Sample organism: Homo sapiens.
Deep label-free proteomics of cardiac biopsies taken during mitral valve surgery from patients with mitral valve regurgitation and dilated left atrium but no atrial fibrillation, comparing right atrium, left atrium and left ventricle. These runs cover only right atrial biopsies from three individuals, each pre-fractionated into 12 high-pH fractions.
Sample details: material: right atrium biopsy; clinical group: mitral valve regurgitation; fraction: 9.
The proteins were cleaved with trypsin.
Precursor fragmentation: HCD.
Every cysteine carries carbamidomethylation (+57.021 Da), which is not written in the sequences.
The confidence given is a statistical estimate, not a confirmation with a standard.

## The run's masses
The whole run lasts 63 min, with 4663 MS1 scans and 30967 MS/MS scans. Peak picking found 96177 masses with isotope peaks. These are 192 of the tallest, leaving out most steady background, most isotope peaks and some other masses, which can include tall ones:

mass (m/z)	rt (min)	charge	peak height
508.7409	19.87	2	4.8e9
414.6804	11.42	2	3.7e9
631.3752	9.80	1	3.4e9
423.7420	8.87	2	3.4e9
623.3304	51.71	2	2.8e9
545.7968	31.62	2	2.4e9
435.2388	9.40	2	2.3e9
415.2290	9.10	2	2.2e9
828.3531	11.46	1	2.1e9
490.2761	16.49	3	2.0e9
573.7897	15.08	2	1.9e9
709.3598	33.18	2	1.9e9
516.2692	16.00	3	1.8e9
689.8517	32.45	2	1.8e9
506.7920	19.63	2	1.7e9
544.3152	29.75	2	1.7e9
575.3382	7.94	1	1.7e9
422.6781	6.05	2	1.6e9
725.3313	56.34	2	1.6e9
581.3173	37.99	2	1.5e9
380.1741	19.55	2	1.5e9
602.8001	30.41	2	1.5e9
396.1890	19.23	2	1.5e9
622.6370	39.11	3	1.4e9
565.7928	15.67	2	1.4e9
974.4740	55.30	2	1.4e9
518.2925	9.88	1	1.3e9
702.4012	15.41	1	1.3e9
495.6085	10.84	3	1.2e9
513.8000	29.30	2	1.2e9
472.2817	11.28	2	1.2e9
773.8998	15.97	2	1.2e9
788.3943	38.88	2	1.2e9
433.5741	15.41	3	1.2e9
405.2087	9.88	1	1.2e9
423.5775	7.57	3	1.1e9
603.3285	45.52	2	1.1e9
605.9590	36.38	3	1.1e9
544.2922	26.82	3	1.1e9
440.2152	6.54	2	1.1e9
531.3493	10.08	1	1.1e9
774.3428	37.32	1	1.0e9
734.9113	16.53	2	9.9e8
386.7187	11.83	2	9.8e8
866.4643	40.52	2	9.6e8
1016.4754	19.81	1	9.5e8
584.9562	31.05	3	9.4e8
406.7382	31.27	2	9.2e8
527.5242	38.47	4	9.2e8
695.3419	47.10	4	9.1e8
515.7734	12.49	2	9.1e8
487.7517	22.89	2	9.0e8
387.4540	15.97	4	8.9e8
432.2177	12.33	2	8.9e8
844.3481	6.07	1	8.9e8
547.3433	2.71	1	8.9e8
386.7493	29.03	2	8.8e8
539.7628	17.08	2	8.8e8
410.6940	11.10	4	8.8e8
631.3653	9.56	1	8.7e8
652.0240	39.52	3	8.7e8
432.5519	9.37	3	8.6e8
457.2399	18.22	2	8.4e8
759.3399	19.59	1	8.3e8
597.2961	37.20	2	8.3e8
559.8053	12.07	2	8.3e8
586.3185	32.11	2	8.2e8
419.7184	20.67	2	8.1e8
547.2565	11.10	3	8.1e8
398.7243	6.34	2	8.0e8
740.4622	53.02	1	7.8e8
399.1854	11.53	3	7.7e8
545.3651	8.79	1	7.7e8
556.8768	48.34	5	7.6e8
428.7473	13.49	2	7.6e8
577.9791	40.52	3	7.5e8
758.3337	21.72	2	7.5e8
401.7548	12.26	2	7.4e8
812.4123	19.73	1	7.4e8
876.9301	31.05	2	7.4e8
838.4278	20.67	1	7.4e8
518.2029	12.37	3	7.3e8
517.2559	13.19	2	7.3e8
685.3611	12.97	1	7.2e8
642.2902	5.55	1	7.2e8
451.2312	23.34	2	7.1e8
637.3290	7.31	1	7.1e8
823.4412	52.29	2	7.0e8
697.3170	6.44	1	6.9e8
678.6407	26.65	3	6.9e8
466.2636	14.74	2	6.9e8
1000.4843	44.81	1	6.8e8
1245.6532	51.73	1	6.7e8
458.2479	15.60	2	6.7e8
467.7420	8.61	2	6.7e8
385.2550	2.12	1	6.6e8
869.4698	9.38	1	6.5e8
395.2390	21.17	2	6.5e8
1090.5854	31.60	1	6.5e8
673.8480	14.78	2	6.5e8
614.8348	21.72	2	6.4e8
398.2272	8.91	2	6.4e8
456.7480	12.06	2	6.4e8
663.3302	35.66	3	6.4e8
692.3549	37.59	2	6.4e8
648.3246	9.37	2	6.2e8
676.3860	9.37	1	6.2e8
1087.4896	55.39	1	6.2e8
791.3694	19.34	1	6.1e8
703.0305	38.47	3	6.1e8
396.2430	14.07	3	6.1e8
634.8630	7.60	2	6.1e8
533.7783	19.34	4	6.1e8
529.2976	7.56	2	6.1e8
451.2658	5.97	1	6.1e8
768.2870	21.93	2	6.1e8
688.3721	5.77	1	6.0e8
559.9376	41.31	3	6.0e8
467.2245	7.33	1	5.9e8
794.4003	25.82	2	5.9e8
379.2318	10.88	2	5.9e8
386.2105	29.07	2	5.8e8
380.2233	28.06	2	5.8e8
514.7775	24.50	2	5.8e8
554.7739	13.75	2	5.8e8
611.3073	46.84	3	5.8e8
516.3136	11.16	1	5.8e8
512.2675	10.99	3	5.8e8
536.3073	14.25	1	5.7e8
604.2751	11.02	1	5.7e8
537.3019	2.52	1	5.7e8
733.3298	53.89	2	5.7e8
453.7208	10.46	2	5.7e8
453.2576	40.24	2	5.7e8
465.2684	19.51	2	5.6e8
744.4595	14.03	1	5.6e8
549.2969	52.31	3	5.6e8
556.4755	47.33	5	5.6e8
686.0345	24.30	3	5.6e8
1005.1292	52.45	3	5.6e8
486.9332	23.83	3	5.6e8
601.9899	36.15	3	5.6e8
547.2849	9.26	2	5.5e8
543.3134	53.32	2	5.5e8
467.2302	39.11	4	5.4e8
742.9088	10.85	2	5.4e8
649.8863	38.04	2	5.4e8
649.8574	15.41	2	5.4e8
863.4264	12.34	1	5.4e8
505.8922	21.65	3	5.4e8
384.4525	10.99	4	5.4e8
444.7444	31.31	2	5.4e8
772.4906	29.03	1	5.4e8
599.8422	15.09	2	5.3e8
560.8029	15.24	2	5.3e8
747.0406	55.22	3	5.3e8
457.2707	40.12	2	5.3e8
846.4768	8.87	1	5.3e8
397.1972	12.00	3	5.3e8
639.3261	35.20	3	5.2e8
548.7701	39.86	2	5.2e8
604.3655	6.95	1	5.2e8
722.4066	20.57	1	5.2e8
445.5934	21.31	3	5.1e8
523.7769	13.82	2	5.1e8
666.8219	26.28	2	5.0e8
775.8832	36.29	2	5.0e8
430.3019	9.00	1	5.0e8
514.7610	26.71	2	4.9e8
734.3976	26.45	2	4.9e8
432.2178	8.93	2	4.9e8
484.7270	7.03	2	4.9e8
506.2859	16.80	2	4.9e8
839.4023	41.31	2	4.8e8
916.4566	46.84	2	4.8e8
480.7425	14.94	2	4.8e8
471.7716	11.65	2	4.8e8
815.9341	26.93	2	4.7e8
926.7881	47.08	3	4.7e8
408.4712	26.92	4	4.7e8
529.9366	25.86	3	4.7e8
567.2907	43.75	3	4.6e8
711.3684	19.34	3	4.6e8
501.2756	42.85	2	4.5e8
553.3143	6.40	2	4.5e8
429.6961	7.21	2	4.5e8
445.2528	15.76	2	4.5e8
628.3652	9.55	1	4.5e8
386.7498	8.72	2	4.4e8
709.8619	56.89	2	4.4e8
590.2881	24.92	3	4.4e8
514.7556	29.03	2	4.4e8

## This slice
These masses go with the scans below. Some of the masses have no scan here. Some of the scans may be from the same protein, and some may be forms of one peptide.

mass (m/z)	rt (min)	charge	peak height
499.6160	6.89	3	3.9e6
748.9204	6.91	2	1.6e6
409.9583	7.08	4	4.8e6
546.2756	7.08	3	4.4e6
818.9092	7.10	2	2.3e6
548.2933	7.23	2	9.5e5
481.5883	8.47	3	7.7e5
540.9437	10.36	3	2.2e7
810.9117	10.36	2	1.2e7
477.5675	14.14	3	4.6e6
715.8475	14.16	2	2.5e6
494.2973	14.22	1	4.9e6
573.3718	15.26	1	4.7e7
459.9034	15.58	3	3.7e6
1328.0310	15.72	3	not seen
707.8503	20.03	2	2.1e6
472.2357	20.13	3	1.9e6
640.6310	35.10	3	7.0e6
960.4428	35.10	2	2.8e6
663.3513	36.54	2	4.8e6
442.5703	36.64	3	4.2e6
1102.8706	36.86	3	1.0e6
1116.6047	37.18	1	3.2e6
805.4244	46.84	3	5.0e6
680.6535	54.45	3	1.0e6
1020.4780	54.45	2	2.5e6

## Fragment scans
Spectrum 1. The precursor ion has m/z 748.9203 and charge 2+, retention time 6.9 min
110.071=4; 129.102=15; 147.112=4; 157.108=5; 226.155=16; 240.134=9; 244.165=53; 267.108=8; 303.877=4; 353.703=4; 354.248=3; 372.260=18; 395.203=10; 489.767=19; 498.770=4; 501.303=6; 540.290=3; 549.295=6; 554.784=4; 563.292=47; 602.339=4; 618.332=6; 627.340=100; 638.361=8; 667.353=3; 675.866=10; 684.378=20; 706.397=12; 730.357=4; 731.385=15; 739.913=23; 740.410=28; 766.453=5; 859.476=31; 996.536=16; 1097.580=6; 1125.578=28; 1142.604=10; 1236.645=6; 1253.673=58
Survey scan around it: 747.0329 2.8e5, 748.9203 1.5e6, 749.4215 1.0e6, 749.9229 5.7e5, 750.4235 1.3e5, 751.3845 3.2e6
Candidates:
1. RQGLFEKHEKPK (prob. 99%)
Peaks accounted for: {"627.34": "b10++", "1253.67": "b10", "244.17": "y2", "563.29": "b9++", "859.48": "b7", "1125.58": "b9", "740.41": "precursor-NH3++", "739.91": "precursor-H2O++", "489.77": "b8-H2O++", "372.26": "y3", "996.54": "b8", "226.16": "y2-H2O", "731.39": "b6", "129.10": "y1-H2O", "395.20": "internal EKH", "675.87": "b11++", "267.11": "internal HE", "638.36": "y5", "618.33": "b10-H2O++", "1236.65": "b10-NH3", "501.30": "y4", "1097.58": "a9", "766.45": "y6", "110.07": "imm. H", "498.77": "b8++", "602.34": "b5", "147.11": "y1", "554.78": "b9-NH3++", "354.25": "y3-H2O", "667.35": "b11-NH3++"}

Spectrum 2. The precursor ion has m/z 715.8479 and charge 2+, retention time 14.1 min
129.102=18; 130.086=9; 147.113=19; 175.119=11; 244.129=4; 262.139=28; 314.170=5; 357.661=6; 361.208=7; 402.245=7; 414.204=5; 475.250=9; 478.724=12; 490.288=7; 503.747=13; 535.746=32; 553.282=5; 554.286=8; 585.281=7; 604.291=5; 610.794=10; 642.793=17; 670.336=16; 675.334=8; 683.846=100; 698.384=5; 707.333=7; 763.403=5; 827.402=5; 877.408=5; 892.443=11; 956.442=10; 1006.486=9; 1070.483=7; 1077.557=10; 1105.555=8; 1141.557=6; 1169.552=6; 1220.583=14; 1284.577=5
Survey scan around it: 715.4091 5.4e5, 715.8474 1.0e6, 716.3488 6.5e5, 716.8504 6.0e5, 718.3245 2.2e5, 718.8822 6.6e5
Candidates:
1. M[Oxidation]RIHCLENVDK (prob. 99%)
Peaks accounted for: {"683.85": "precursor-CH4SO++", "535.75": "b8++", "262.14": "y2", "147.11": "y1", "129.10": "y1-H2O", "642.79": "b10++", "1220.58": "b10-CH4SO", "478.72": "b7++", "892.44": "b7-CH4SO", "956.44": "b7", "130.09": "y1-NH3", "1006.49": "b8-CH4SO", "475.25": "y4", "1105.56": "b9-CH4SO", "554.29": "b4", "361.21": "y3", "585.28": "b9++", "1070.48": "b8", "707.33": "precursor-NH3++", "490.29": "b4-CH4SO", "1141.56": "a9", "1169.55": "b9", "357.66": "b5++", "604.29": "y5", "877.41": "y7", "1284.58": "b10", "827.40": "b6", "763.40": "b6-CH4SO", "414.20": "b6++", "244.13": "y2-H2O"}

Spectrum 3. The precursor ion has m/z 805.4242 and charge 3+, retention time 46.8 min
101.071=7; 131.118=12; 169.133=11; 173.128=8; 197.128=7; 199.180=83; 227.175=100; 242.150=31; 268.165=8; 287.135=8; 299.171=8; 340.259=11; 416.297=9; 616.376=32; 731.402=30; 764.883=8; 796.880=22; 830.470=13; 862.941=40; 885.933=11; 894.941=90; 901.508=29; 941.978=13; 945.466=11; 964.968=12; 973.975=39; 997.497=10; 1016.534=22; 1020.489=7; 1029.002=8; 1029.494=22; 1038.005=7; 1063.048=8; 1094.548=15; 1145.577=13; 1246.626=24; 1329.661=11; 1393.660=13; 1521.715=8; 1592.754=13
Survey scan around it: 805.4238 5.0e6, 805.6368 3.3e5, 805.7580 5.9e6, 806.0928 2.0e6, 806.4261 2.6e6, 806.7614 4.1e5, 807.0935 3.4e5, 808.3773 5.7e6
Candidates:
1. ILLQGTPVAQM[Oxidation]TEDAVDAERLK (prob. 99%)
Peaks accounted for: {"227.18": "b2", "894.94": "y16++", "199.18": "a2", "862.94": "y16-CH4SO++", "973.98": "y18++", "616.38": "y5", "242.15": "internal LQ", "731.40": "y6", "901.51": "y8", "1246.63": "y11", "1016.53": "y9", "1029.49": "y19-NH3++", "796.88": "y14++", "1094.55": "y20++", "1592.75": "y14", "1393.66": "y12", "1145.58": "y10", "941.98": "y18-CH4SO++", "830.47": "y7", "964.97": "y18-H2O++", "169.13": "internal PV-CO", "945.47": "y17++", "340.26": "b3", "1329.66": "y12-CH4SO", "885.93": "y16-H2O++", "416.30": "y3", "1521.72": "y13", "764.88": "y14-CH4SO++", "299.17": "internal LQG", "1029.00": "y19-H2O++", "268.17": "internal PVA", "287.14": "internal QGT", "101.07": "imm. Q", "1038.01": "y19++", "197.13": "internal PV"}

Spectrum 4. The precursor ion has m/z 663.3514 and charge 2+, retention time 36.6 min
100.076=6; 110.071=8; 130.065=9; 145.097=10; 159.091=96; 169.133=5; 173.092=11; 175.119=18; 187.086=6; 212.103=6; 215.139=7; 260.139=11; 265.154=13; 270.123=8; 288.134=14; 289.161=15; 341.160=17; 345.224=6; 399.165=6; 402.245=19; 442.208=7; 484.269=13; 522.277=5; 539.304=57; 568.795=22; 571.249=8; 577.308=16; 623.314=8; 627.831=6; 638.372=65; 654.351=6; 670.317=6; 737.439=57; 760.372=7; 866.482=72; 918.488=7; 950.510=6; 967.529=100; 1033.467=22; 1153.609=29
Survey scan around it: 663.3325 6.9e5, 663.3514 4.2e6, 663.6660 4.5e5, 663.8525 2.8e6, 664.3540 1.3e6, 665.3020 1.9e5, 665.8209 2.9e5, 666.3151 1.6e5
Candidates:
1. ATWTEVVHINR (prob. 99%)
Peaks accounted for: {"967.53": "y8", "159.09": "imm. W", "866.48": "y7", "638.37": "y5", "539.30": "y4", "737.44": "y6", "1153.61": "y9", "568.80": "y9-NH3++", "402.25": "y3", "175.12": "y1", "341.16": "b3-H2O", "577.31": "y9++", "289.16": "y2", "288.13": "internal TW", "484.27": "y8++", "260.14": "internal TW-CO", "173.09": "b2", "145.10": "a2", "571.25": "b5-H2O", "270.12": "internal TW-H2O", "110.07": "imm. H", "442.21": "b4-H2O", "654.35": "precursor-H2O++", "670.32": "b6-H2O", "950.51": "y8-NH3", "627.83": "y10++", "522.28": "y4-NH3"}

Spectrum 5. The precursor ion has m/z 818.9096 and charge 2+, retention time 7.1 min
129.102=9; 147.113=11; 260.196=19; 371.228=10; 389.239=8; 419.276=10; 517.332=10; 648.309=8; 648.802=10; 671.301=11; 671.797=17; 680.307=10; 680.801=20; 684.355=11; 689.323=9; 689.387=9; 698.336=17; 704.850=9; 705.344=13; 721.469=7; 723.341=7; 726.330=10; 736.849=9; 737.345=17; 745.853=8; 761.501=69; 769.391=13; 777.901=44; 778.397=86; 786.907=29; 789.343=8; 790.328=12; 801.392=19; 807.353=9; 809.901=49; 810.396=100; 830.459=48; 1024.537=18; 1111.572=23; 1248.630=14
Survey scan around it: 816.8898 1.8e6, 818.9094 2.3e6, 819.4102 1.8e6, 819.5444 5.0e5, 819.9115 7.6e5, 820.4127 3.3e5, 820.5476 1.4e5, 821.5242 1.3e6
Candidates:
1. QLM[Oxidation]HSGHPSEKEIK (prob. 99%)
Peaks accounted for: {"810.40": "precursor-NH3++", "809.90": "precursor-H2O++", "830.46": "y7", "786.91": "precursor-CH4SO++", "1111.57": "y10", "680.80": "b12-NH3++", "260.20": "y2", "1024.54": "y9", "698.34": "y12++", "737.35": "b13-NH3++", "1248.63": "y11", "790.33": "b7-NH3", "684.36": "internal PSEKEI", "147.11": "y1", "517.33": "y4", "371.23": "y3-H2O", "680.31": "b12-H2O++", "129.10": "y1-H2O", "736.85": "b13-H2O++", "807.35": "b7", "789.34": "b7-H2O", "745.85": "b13++", "389.24": "y3"}

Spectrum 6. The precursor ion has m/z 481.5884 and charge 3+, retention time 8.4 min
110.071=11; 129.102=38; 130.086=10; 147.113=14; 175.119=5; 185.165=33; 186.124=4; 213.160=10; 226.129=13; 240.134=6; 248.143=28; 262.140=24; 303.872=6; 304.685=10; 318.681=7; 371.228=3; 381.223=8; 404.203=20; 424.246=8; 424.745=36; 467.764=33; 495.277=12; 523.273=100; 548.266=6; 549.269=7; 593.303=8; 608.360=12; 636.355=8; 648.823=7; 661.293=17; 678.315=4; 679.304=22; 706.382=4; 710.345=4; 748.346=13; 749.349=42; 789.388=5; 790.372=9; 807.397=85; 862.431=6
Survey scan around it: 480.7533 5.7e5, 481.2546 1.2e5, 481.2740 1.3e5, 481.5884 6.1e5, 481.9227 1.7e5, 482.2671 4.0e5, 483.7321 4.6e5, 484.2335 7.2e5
Candidates:
1. TRQHIPYREDK (prob. 99%)
Peaks accounted for: {"523.27": "b4", "807.40": "y6", "129.10": "y1-H2O", "262.14": "y2", "404.20": "y6++", "661.29": "internal PYRED", "147.11": "y1", "495.28": "a4", "608.36": "a5", "110.07": "imm. H", "130.09": "y1-NH3", "790.37": "y6-NH3", "593.30": "y9++", "636.36": "b5", "318.68": "b5++", "648.82": "b10++", "789.39": "y6-H2O", "710.35": "y5"}

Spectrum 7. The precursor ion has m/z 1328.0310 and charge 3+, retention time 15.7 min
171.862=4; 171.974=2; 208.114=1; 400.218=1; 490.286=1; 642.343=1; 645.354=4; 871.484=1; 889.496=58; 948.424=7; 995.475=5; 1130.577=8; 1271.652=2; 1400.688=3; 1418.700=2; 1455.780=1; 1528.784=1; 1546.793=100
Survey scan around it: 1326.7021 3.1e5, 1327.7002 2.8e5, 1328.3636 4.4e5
Candidates: no confident match

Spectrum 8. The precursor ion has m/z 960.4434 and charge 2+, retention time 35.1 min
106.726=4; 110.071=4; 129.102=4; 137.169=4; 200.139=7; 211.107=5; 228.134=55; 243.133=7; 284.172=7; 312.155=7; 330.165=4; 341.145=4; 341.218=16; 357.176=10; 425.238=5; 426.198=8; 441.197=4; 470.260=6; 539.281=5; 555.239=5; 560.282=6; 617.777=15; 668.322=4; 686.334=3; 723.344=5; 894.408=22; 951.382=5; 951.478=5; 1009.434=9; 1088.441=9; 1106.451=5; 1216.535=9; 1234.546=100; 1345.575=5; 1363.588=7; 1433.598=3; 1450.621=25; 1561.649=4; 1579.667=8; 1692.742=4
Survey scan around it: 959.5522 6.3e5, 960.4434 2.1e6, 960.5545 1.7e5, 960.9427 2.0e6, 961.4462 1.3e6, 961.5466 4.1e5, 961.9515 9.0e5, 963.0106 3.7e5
Candidates:
1. INLESEPQDGNYFEHK (prob. 99%)
Peaks accounted for: {"1234.55": "y10", "228.13": "b2", "1450.62": "y12", "894.41": "y7", "341.22": "b3", "617.78": "y10++", "357.18": "internal NLE", "1009.43": "y8", "1216.54": "y10-H2O", "1579.67": "y13", "1363.59": "y11", "243.13": "internal LE", "284.17": "y2", "312.16": "internal LES-H2O", "200.14": "a2", "560.28": "y4", "470.26": "b4", "723.34": "y5", "1345.58": "y11-H2O", "211.11": "b2-NH3", "539.28": "b5-H2O", "330.17": "internal LES", "110.07": "imm. H", "668.32": "b6-H2O", "1692.74": "y14", "341.15": "internal PQD", "1561.65": "y13-H2O", "129.10": "y1-H2O", "1433.60": "y12-NH3", "686.33": "b6"}

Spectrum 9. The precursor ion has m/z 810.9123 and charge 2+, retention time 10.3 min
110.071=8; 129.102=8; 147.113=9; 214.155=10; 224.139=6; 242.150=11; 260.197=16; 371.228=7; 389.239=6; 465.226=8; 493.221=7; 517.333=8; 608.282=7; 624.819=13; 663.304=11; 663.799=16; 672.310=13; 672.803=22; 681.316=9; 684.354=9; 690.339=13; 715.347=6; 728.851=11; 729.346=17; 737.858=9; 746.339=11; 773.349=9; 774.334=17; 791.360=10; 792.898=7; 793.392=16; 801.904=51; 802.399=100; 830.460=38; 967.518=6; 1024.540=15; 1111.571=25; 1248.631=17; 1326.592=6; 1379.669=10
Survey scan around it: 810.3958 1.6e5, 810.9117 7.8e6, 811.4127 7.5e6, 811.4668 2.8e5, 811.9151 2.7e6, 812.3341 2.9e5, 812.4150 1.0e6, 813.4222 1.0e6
Against scan 5, the neutral mass is about 15.99 Da lighter. Shared peaks include scan 5's y1, y2, y3, y4, y7, y9, y10 and y11. Shifted by that mass, divided by the ion's charge: scan 5's b7 to 791.36, b13++ to 737.86, y12++ to 690.34.
Candidates:
1. QLMHSGHPSEKEIK (prob. 99%)
Peaks accounted for: {"802.40": "precursor-NH3++", "801.90": "precursor-H2O++", "830.46": "y7", "1111.57": "y10", "672.80": "b12-NH3++", "1248.63": "y11", "729.35": "b13-NH3++", "774.33": "b7-NH3", "260.20": "y2", "1024.54": "y9", "624.82": "y11++", "690.34": "y12++", "672.31": "b12-H2O++", "242.15": "b2", "728.85": "b13-H2O++", "791.36": "b7", "1379.67": "y12", "214.16": "a2", "684.35": "internal PSEKEI", "737.86": "b13++", "773.35": "b7-H2O", "147.11": "y1", "681.32": "b12++", "517.33": "y4", "129.10": "y1-H2O", "110.07": "imm. H", "371.23": "y3-H2O", "493.22": "b4-NH3", "608.28": "b11-NH3++", "224.14": "b2-H2O", "967.52": "y8", "389.24": "y3"}

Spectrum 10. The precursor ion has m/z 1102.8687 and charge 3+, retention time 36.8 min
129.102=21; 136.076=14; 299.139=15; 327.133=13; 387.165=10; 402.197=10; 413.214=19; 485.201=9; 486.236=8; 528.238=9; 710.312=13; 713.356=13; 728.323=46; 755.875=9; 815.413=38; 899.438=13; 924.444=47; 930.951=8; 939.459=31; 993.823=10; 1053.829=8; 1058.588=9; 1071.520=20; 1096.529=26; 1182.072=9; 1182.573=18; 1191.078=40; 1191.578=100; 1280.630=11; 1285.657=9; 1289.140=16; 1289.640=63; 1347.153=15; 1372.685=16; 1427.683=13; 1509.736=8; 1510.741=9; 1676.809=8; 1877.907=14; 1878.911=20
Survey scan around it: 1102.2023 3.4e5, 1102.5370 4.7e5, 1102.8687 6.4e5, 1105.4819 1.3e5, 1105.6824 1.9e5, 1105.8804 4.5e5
Candidates:
1. YYGTKDPVPGYSVPAAEHSTITAWGKDHEK isolated at M+2 (prob. 90%)
Peaks accounted for: {"1191.58": "y22++ M+1", "1289.64": "y24++ M+1", "924.44": "b8", "728.32": "b6", "1191.08": "y22++", "939.46": "y17++", "1096.53": "precursor-NH3+++", "129.10": "y1-H2O", "1878.91": "y17 M+1", "1071.52": "y9", "413.21": "y3", "1182.57": "y22-NH3++", "1372.69": "y12", "1289.14": "y24++", "299.14": "a2", "1877.91": "y17", "136.08": "imm. Y", "1427.68": "b13", "710.31": "b6-H2O", "713.36": "y6", "899.44": "y7", "327.13": "b2", "1280.63": "y24-NH3++", "402.20": "internal GTKD", "528.24": "y4", "1182.07": "y22-H2O++", "1510.74": "y13 M+1", "485.20": "b4", "1285.66": "y11", "1509.74": "y13", "930.95": "y17-NH3++"}

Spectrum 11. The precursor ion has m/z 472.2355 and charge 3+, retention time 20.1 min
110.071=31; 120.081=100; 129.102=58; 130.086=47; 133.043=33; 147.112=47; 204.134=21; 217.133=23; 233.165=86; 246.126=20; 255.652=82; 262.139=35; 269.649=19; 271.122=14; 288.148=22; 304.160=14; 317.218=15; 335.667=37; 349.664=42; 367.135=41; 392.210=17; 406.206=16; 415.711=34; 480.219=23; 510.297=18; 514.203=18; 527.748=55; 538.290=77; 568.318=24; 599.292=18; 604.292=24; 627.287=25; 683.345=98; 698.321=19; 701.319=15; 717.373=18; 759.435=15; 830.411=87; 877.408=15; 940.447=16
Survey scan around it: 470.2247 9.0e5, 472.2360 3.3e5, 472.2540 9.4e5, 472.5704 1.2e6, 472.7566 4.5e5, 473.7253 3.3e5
Against scan 2, this peptide measures about 16.00 Da lighter. Recurring here: scan 2's y1, y2, y5 and y7. Moved by the same mass, divided by the ion's charge: that scan's b4 to 538.29, b5++ to 349.66, b6++ to 406.21, b7 to 940.45, b8++ to 527.75.
Candidates:
1. MRIHCLENVDK (prob. 99%)
Peaks accounted for: {"538.29": "b4", "129.10": "y1-H2O", "527.75": "b8++", "130.09": "y1-NH3", "147.11": "y1", "349.66": "b5++", "262.14": "y2", "133.04": "imm. C(cam)", "110.07": "imm. H", "604.29": "y5", "288.15": "b2", "698.32": "b5", "269.65": "b4++", "717.37": "y6", "510.30": "a4", "406.21": "b6++", "940.45": "b7", "877.41": "y7", "271.12": "b2-NH3"}
Likely interfering peptide: LFDNHLGK [z=2] - y2 204.13, y3 317.22, y5 568.32, b5 627.29, y6 683.35, y7 830.41

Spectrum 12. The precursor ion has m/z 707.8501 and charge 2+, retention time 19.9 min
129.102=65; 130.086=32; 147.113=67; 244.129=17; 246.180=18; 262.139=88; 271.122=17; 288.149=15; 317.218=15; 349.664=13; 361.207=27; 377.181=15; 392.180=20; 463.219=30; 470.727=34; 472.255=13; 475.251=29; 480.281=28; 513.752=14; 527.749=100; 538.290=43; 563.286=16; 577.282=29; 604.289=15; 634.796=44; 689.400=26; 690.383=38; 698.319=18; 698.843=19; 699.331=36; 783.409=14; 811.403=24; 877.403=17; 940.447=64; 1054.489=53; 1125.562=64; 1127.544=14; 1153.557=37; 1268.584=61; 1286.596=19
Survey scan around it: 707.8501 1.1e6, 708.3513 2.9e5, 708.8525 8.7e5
Same neutral mass as scan 11, in a different charge state and at about the same time. Recurring here: that scan's b5, b5++, b7, b8++, y1, y2, y5 and y7.
Candidates:
1. MRIHCLENVDK (prob. 99%)
Peaks accounted for: {"527.75": "b8++", "262.14": "y2", "147.11": "y1", "129.10": "y1-H2O", "940.45": "b7", "1125.56": "a9", "1268.58": "b10", "1054.49": "b8", "634.80": "b10++", "538.29": "b4", "1153.56": "b9", "699.33": "precursor-NH3++", "470.73": "b7++", "130.09": "y1-NH3", "577.28": "b9++", "475.25": "y4", "361.21": "y3", "811.40": "b6", "698.84": "precursor-H2O++", "698.32": "b5", "877.40": "y7", "271.12": "b2-NH3", "244.13": "y2-H2O", "288.15": "b2", "604.29": "y5", "783.41": "a6", "1127.54": "y9", "349.66": "b5++"}

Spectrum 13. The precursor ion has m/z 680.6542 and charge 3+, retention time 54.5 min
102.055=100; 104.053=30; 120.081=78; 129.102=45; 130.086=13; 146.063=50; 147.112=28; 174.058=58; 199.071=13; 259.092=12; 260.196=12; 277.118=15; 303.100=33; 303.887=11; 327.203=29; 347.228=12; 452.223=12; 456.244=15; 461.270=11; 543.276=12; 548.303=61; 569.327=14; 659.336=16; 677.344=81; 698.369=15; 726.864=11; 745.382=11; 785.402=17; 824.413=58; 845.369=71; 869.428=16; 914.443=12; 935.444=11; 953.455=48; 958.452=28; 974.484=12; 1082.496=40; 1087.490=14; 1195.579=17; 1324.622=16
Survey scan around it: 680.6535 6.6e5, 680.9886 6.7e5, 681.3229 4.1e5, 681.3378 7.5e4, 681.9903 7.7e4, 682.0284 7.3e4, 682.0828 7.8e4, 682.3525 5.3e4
Candidates:
1. [Acetyl]-MESPTKEIEEFESNSLK (prob. 99%)
Peaks accounted for: {"102.06": "imm. E", "677.34": "y6", "120.08": "imm. F", "845.37": "b7", "548.30": "y5", "824.41": "y7", "174.06": "b1", "146.06": "a1", "953.46": "y8", "129.10": "y1-H2O", "1082.50": "y9", "303.10": "b2", "104.05": "imm. M", "327.20": "internal PTK", "147.11": "y1", "958.45": "b8", "1195.58": "y10", "659.34": "y6-H2O", "1324.62": "y11", "869.43": "y15++", "277.12": "internal EF", "456.24": "internal PTKE", "698.37": "internal PTKEIE", "1087.49": "b9", "569.33": "internal PTKEI", "130.09": "y1-NH3", "347.23": "y3", "259.09": "internal EE", "260.20": "y2", "461.27": "y4", "726.86": "y12++", "935.44": "y8-H2O"}

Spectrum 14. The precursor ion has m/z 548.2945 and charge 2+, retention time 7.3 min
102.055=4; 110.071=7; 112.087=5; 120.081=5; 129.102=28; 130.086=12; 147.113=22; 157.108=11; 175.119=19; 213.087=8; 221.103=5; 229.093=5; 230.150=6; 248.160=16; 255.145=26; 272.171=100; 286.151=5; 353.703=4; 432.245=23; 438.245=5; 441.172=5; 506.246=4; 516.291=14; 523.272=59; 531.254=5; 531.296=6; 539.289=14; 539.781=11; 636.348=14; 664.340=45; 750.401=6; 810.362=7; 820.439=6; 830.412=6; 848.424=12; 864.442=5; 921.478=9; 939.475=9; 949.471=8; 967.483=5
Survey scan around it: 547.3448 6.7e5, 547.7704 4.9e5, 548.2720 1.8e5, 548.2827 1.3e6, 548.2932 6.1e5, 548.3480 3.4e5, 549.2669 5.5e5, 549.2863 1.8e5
Candidates:
1. RPPSPEPSTK (prob. 99%)
Peaks accounted for: {"664.34": "b6", "129.10": "y1-H2O", "432.25": "y4", "147.11": "y1", "248.16": "y2", "539.29": "precursor-H2O++", "636.35": "a6", "130.09": "y1-NH3", "848.42": "b8", "539.78": "precursor-NH3++", "921.48": "a9", "939.48": "y9", "949.47": "b9", "830.41": "b8-H2O", "230.15": "y2-H2O", "112.09": "imm. R-NH3", "438.25": "b4", "102.06": "imm. E"}

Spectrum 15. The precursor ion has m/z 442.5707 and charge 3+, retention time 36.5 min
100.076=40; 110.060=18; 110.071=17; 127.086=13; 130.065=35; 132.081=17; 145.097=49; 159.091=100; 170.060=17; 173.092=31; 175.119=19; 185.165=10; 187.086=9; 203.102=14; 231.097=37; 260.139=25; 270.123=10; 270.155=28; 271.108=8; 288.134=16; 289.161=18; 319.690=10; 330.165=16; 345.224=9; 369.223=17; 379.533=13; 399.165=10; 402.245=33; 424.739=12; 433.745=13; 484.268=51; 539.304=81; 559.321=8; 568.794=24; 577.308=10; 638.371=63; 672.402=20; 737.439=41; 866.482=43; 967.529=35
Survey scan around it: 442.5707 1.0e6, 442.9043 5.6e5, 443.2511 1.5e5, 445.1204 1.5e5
Same neutral mass as scan 4, in a different charge state and at about the same time. The peaks in common include that scan's y3, y4, y5, y6, y7, y8, y8++ and y9++.
Candidates:
1. ATWTEVVHINR (prob. 99%)
Peaks accounted for: {"159.09": "imm. W", "539.30": "y4", "638.37": "y5", "484.27": "y8++", "145.10": "a2", "866.48": "y7", "737.44": "y6", "231.10": "internal TE", "967.53": "y8", "402.25": "y3", "173.09": "b2", "270.16": "y4++", "260.14": "internal TW-CO", "568.79": "y9-NH3++", "175.12": "y1", "289.16": "y2", "369.22": "y6++", "110.07": "imm. H", "288.13": "internal TW", "330.17": "internal TEV", "203.10": "internal TE-CO", "433.75": "y7++", "424.74": "y7-H2O++", "270.12": "internal TW-H2O", "319.69": "y5++", "577.31": "y9++"}

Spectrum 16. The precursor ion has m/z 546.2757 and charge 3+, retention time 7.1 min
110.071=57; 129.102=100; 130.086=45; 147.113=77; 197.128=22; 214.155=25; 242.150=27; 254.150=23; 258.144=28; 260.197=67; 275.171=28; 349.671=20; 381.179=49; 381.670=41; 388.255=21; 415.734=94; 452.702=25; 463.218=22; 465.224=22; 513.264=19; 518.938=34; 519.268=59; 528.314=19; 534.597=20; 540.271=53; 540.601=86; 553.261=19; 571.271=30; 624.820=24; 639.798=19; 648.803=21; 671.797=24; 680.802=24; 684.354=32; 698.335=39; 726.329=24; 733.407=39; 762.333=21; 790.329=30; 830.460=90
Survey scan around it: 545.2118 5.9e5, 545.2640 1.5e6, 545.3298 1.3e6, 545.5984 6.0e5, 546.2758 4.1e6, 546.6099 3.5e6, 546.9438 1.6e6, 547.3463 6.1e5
Same neutral mass as scan 5, in a different charge state and at about the same time. Recurring here: scan 5's y1, y2, y7 and y12++.
Candidates:
1. QLM[Oxidation]HSGHPSEKEIK (prob. 90%)
Peaks accounted for: {"129.10": "y1-H2O", "415.73": "y7++", "830.46": "y7", "540.60": "precursor-NH3+++", "147.11": "y1", "260.20": "y2", "110.07": "imm. H", "540.27": "precursor-H2O+++", "130.09": "y1-NH3", "733.41": "y6", "698.34": "y12++", "684.35": "internal PSEKEI", "571.27": "internal PSEKE", "790.33": "b7-NH3", "258.14": "internal EK", "242.15": "b2", "214.16": "a2", "624.82": "y11++", "680.80": "b12-NH3++"}

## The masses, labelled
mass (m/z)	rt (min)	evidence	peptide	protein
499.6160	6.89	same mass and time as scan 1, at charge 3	RQGLFEKHEKPK	EML2
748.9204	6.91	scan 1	RQGLFEKHEKPK	EML2
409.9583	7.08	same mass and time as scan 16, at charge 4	QLM[Oxidation]HSGHPSEKEIK	SPTBN1
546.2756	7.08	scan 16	QLM[Oxidation]HSGHPSEKEIK	SPTBN1
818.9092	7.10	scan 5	QLM[Oxidation]HSGHPSEKEIK	SPTBN1
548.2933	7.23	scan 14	RPPSPEPSTK	SPTBN1
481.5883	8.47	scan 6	TRQHIPYREDK	CSNK1A1 (or a close relative)
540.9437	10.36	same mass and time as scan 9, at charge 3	QLMHSGHPSEKEIK	SPTBN1
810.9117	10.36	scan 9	QLMHSGHPSEKEIK	SPTBN1
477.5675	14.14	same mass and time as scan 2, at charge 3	M[Oxidation]RIHCLENVDK	SPTBN1 (or a close relative)
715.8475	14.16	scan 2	M[Oxidation]RIHCLENVDK	SPTBN1 (or a close relative)
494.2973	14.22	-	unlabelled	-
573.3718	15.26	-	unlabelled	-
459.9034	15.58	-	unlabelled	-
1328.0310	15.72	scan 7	unlabelled	-
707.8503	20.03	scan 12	MRIHCLENVDK	SPTBN1 (or a close relative)
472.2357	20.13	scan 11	MRIHCLENVDK	SPTBN1 (or a close relative)
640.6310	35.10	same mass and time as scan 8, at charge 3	INLESEPQDGNYFEHK	PDLIM3
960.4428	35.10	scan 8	INLESEPQDGNYFEHK	PDLIM3
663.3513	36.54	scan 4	ATWTEVVHINR	PDE1C
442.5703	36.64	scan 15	ATWTEVVHINR	PDE1C
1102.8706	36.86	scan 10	YYGTKDPVPGYSVPAAEHSTITAWGKDHEK isolated at M+2	NAMPT
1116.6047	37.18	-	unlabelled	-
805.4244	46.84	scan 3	ILLQGTPVAQM[Oxidation]TEDAVDAERLK	C3
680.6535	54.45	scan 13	[Acetyl]-MESPTKEIEEFESNSLK	PDE1C
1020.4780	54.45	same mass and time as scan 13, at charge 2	[Acetyl]-MESPTKEIEEFESNSLK	PDE1C

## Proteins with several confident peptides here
- Scans 2, 5, 9, 11, 12, 14 and 16: 3 peptides of Spectrin beta chain, non-erythrocytic 1 (SPTBN1, Q01082). These scans cover residues 108-118, 914-927 and 2099-2108 of its 2364 residues. 1 of the peptides could also come from a close relative.
- Scans 4, 13 and 15: 2 peptides of Dual specificity calcium/calmodulin-dependent 3',5'-cyclic nucleotide phosphodiesterase 1C (PDE1C, Q14123). These scans cover residues 1-17 and 508-518 of its 709 residues.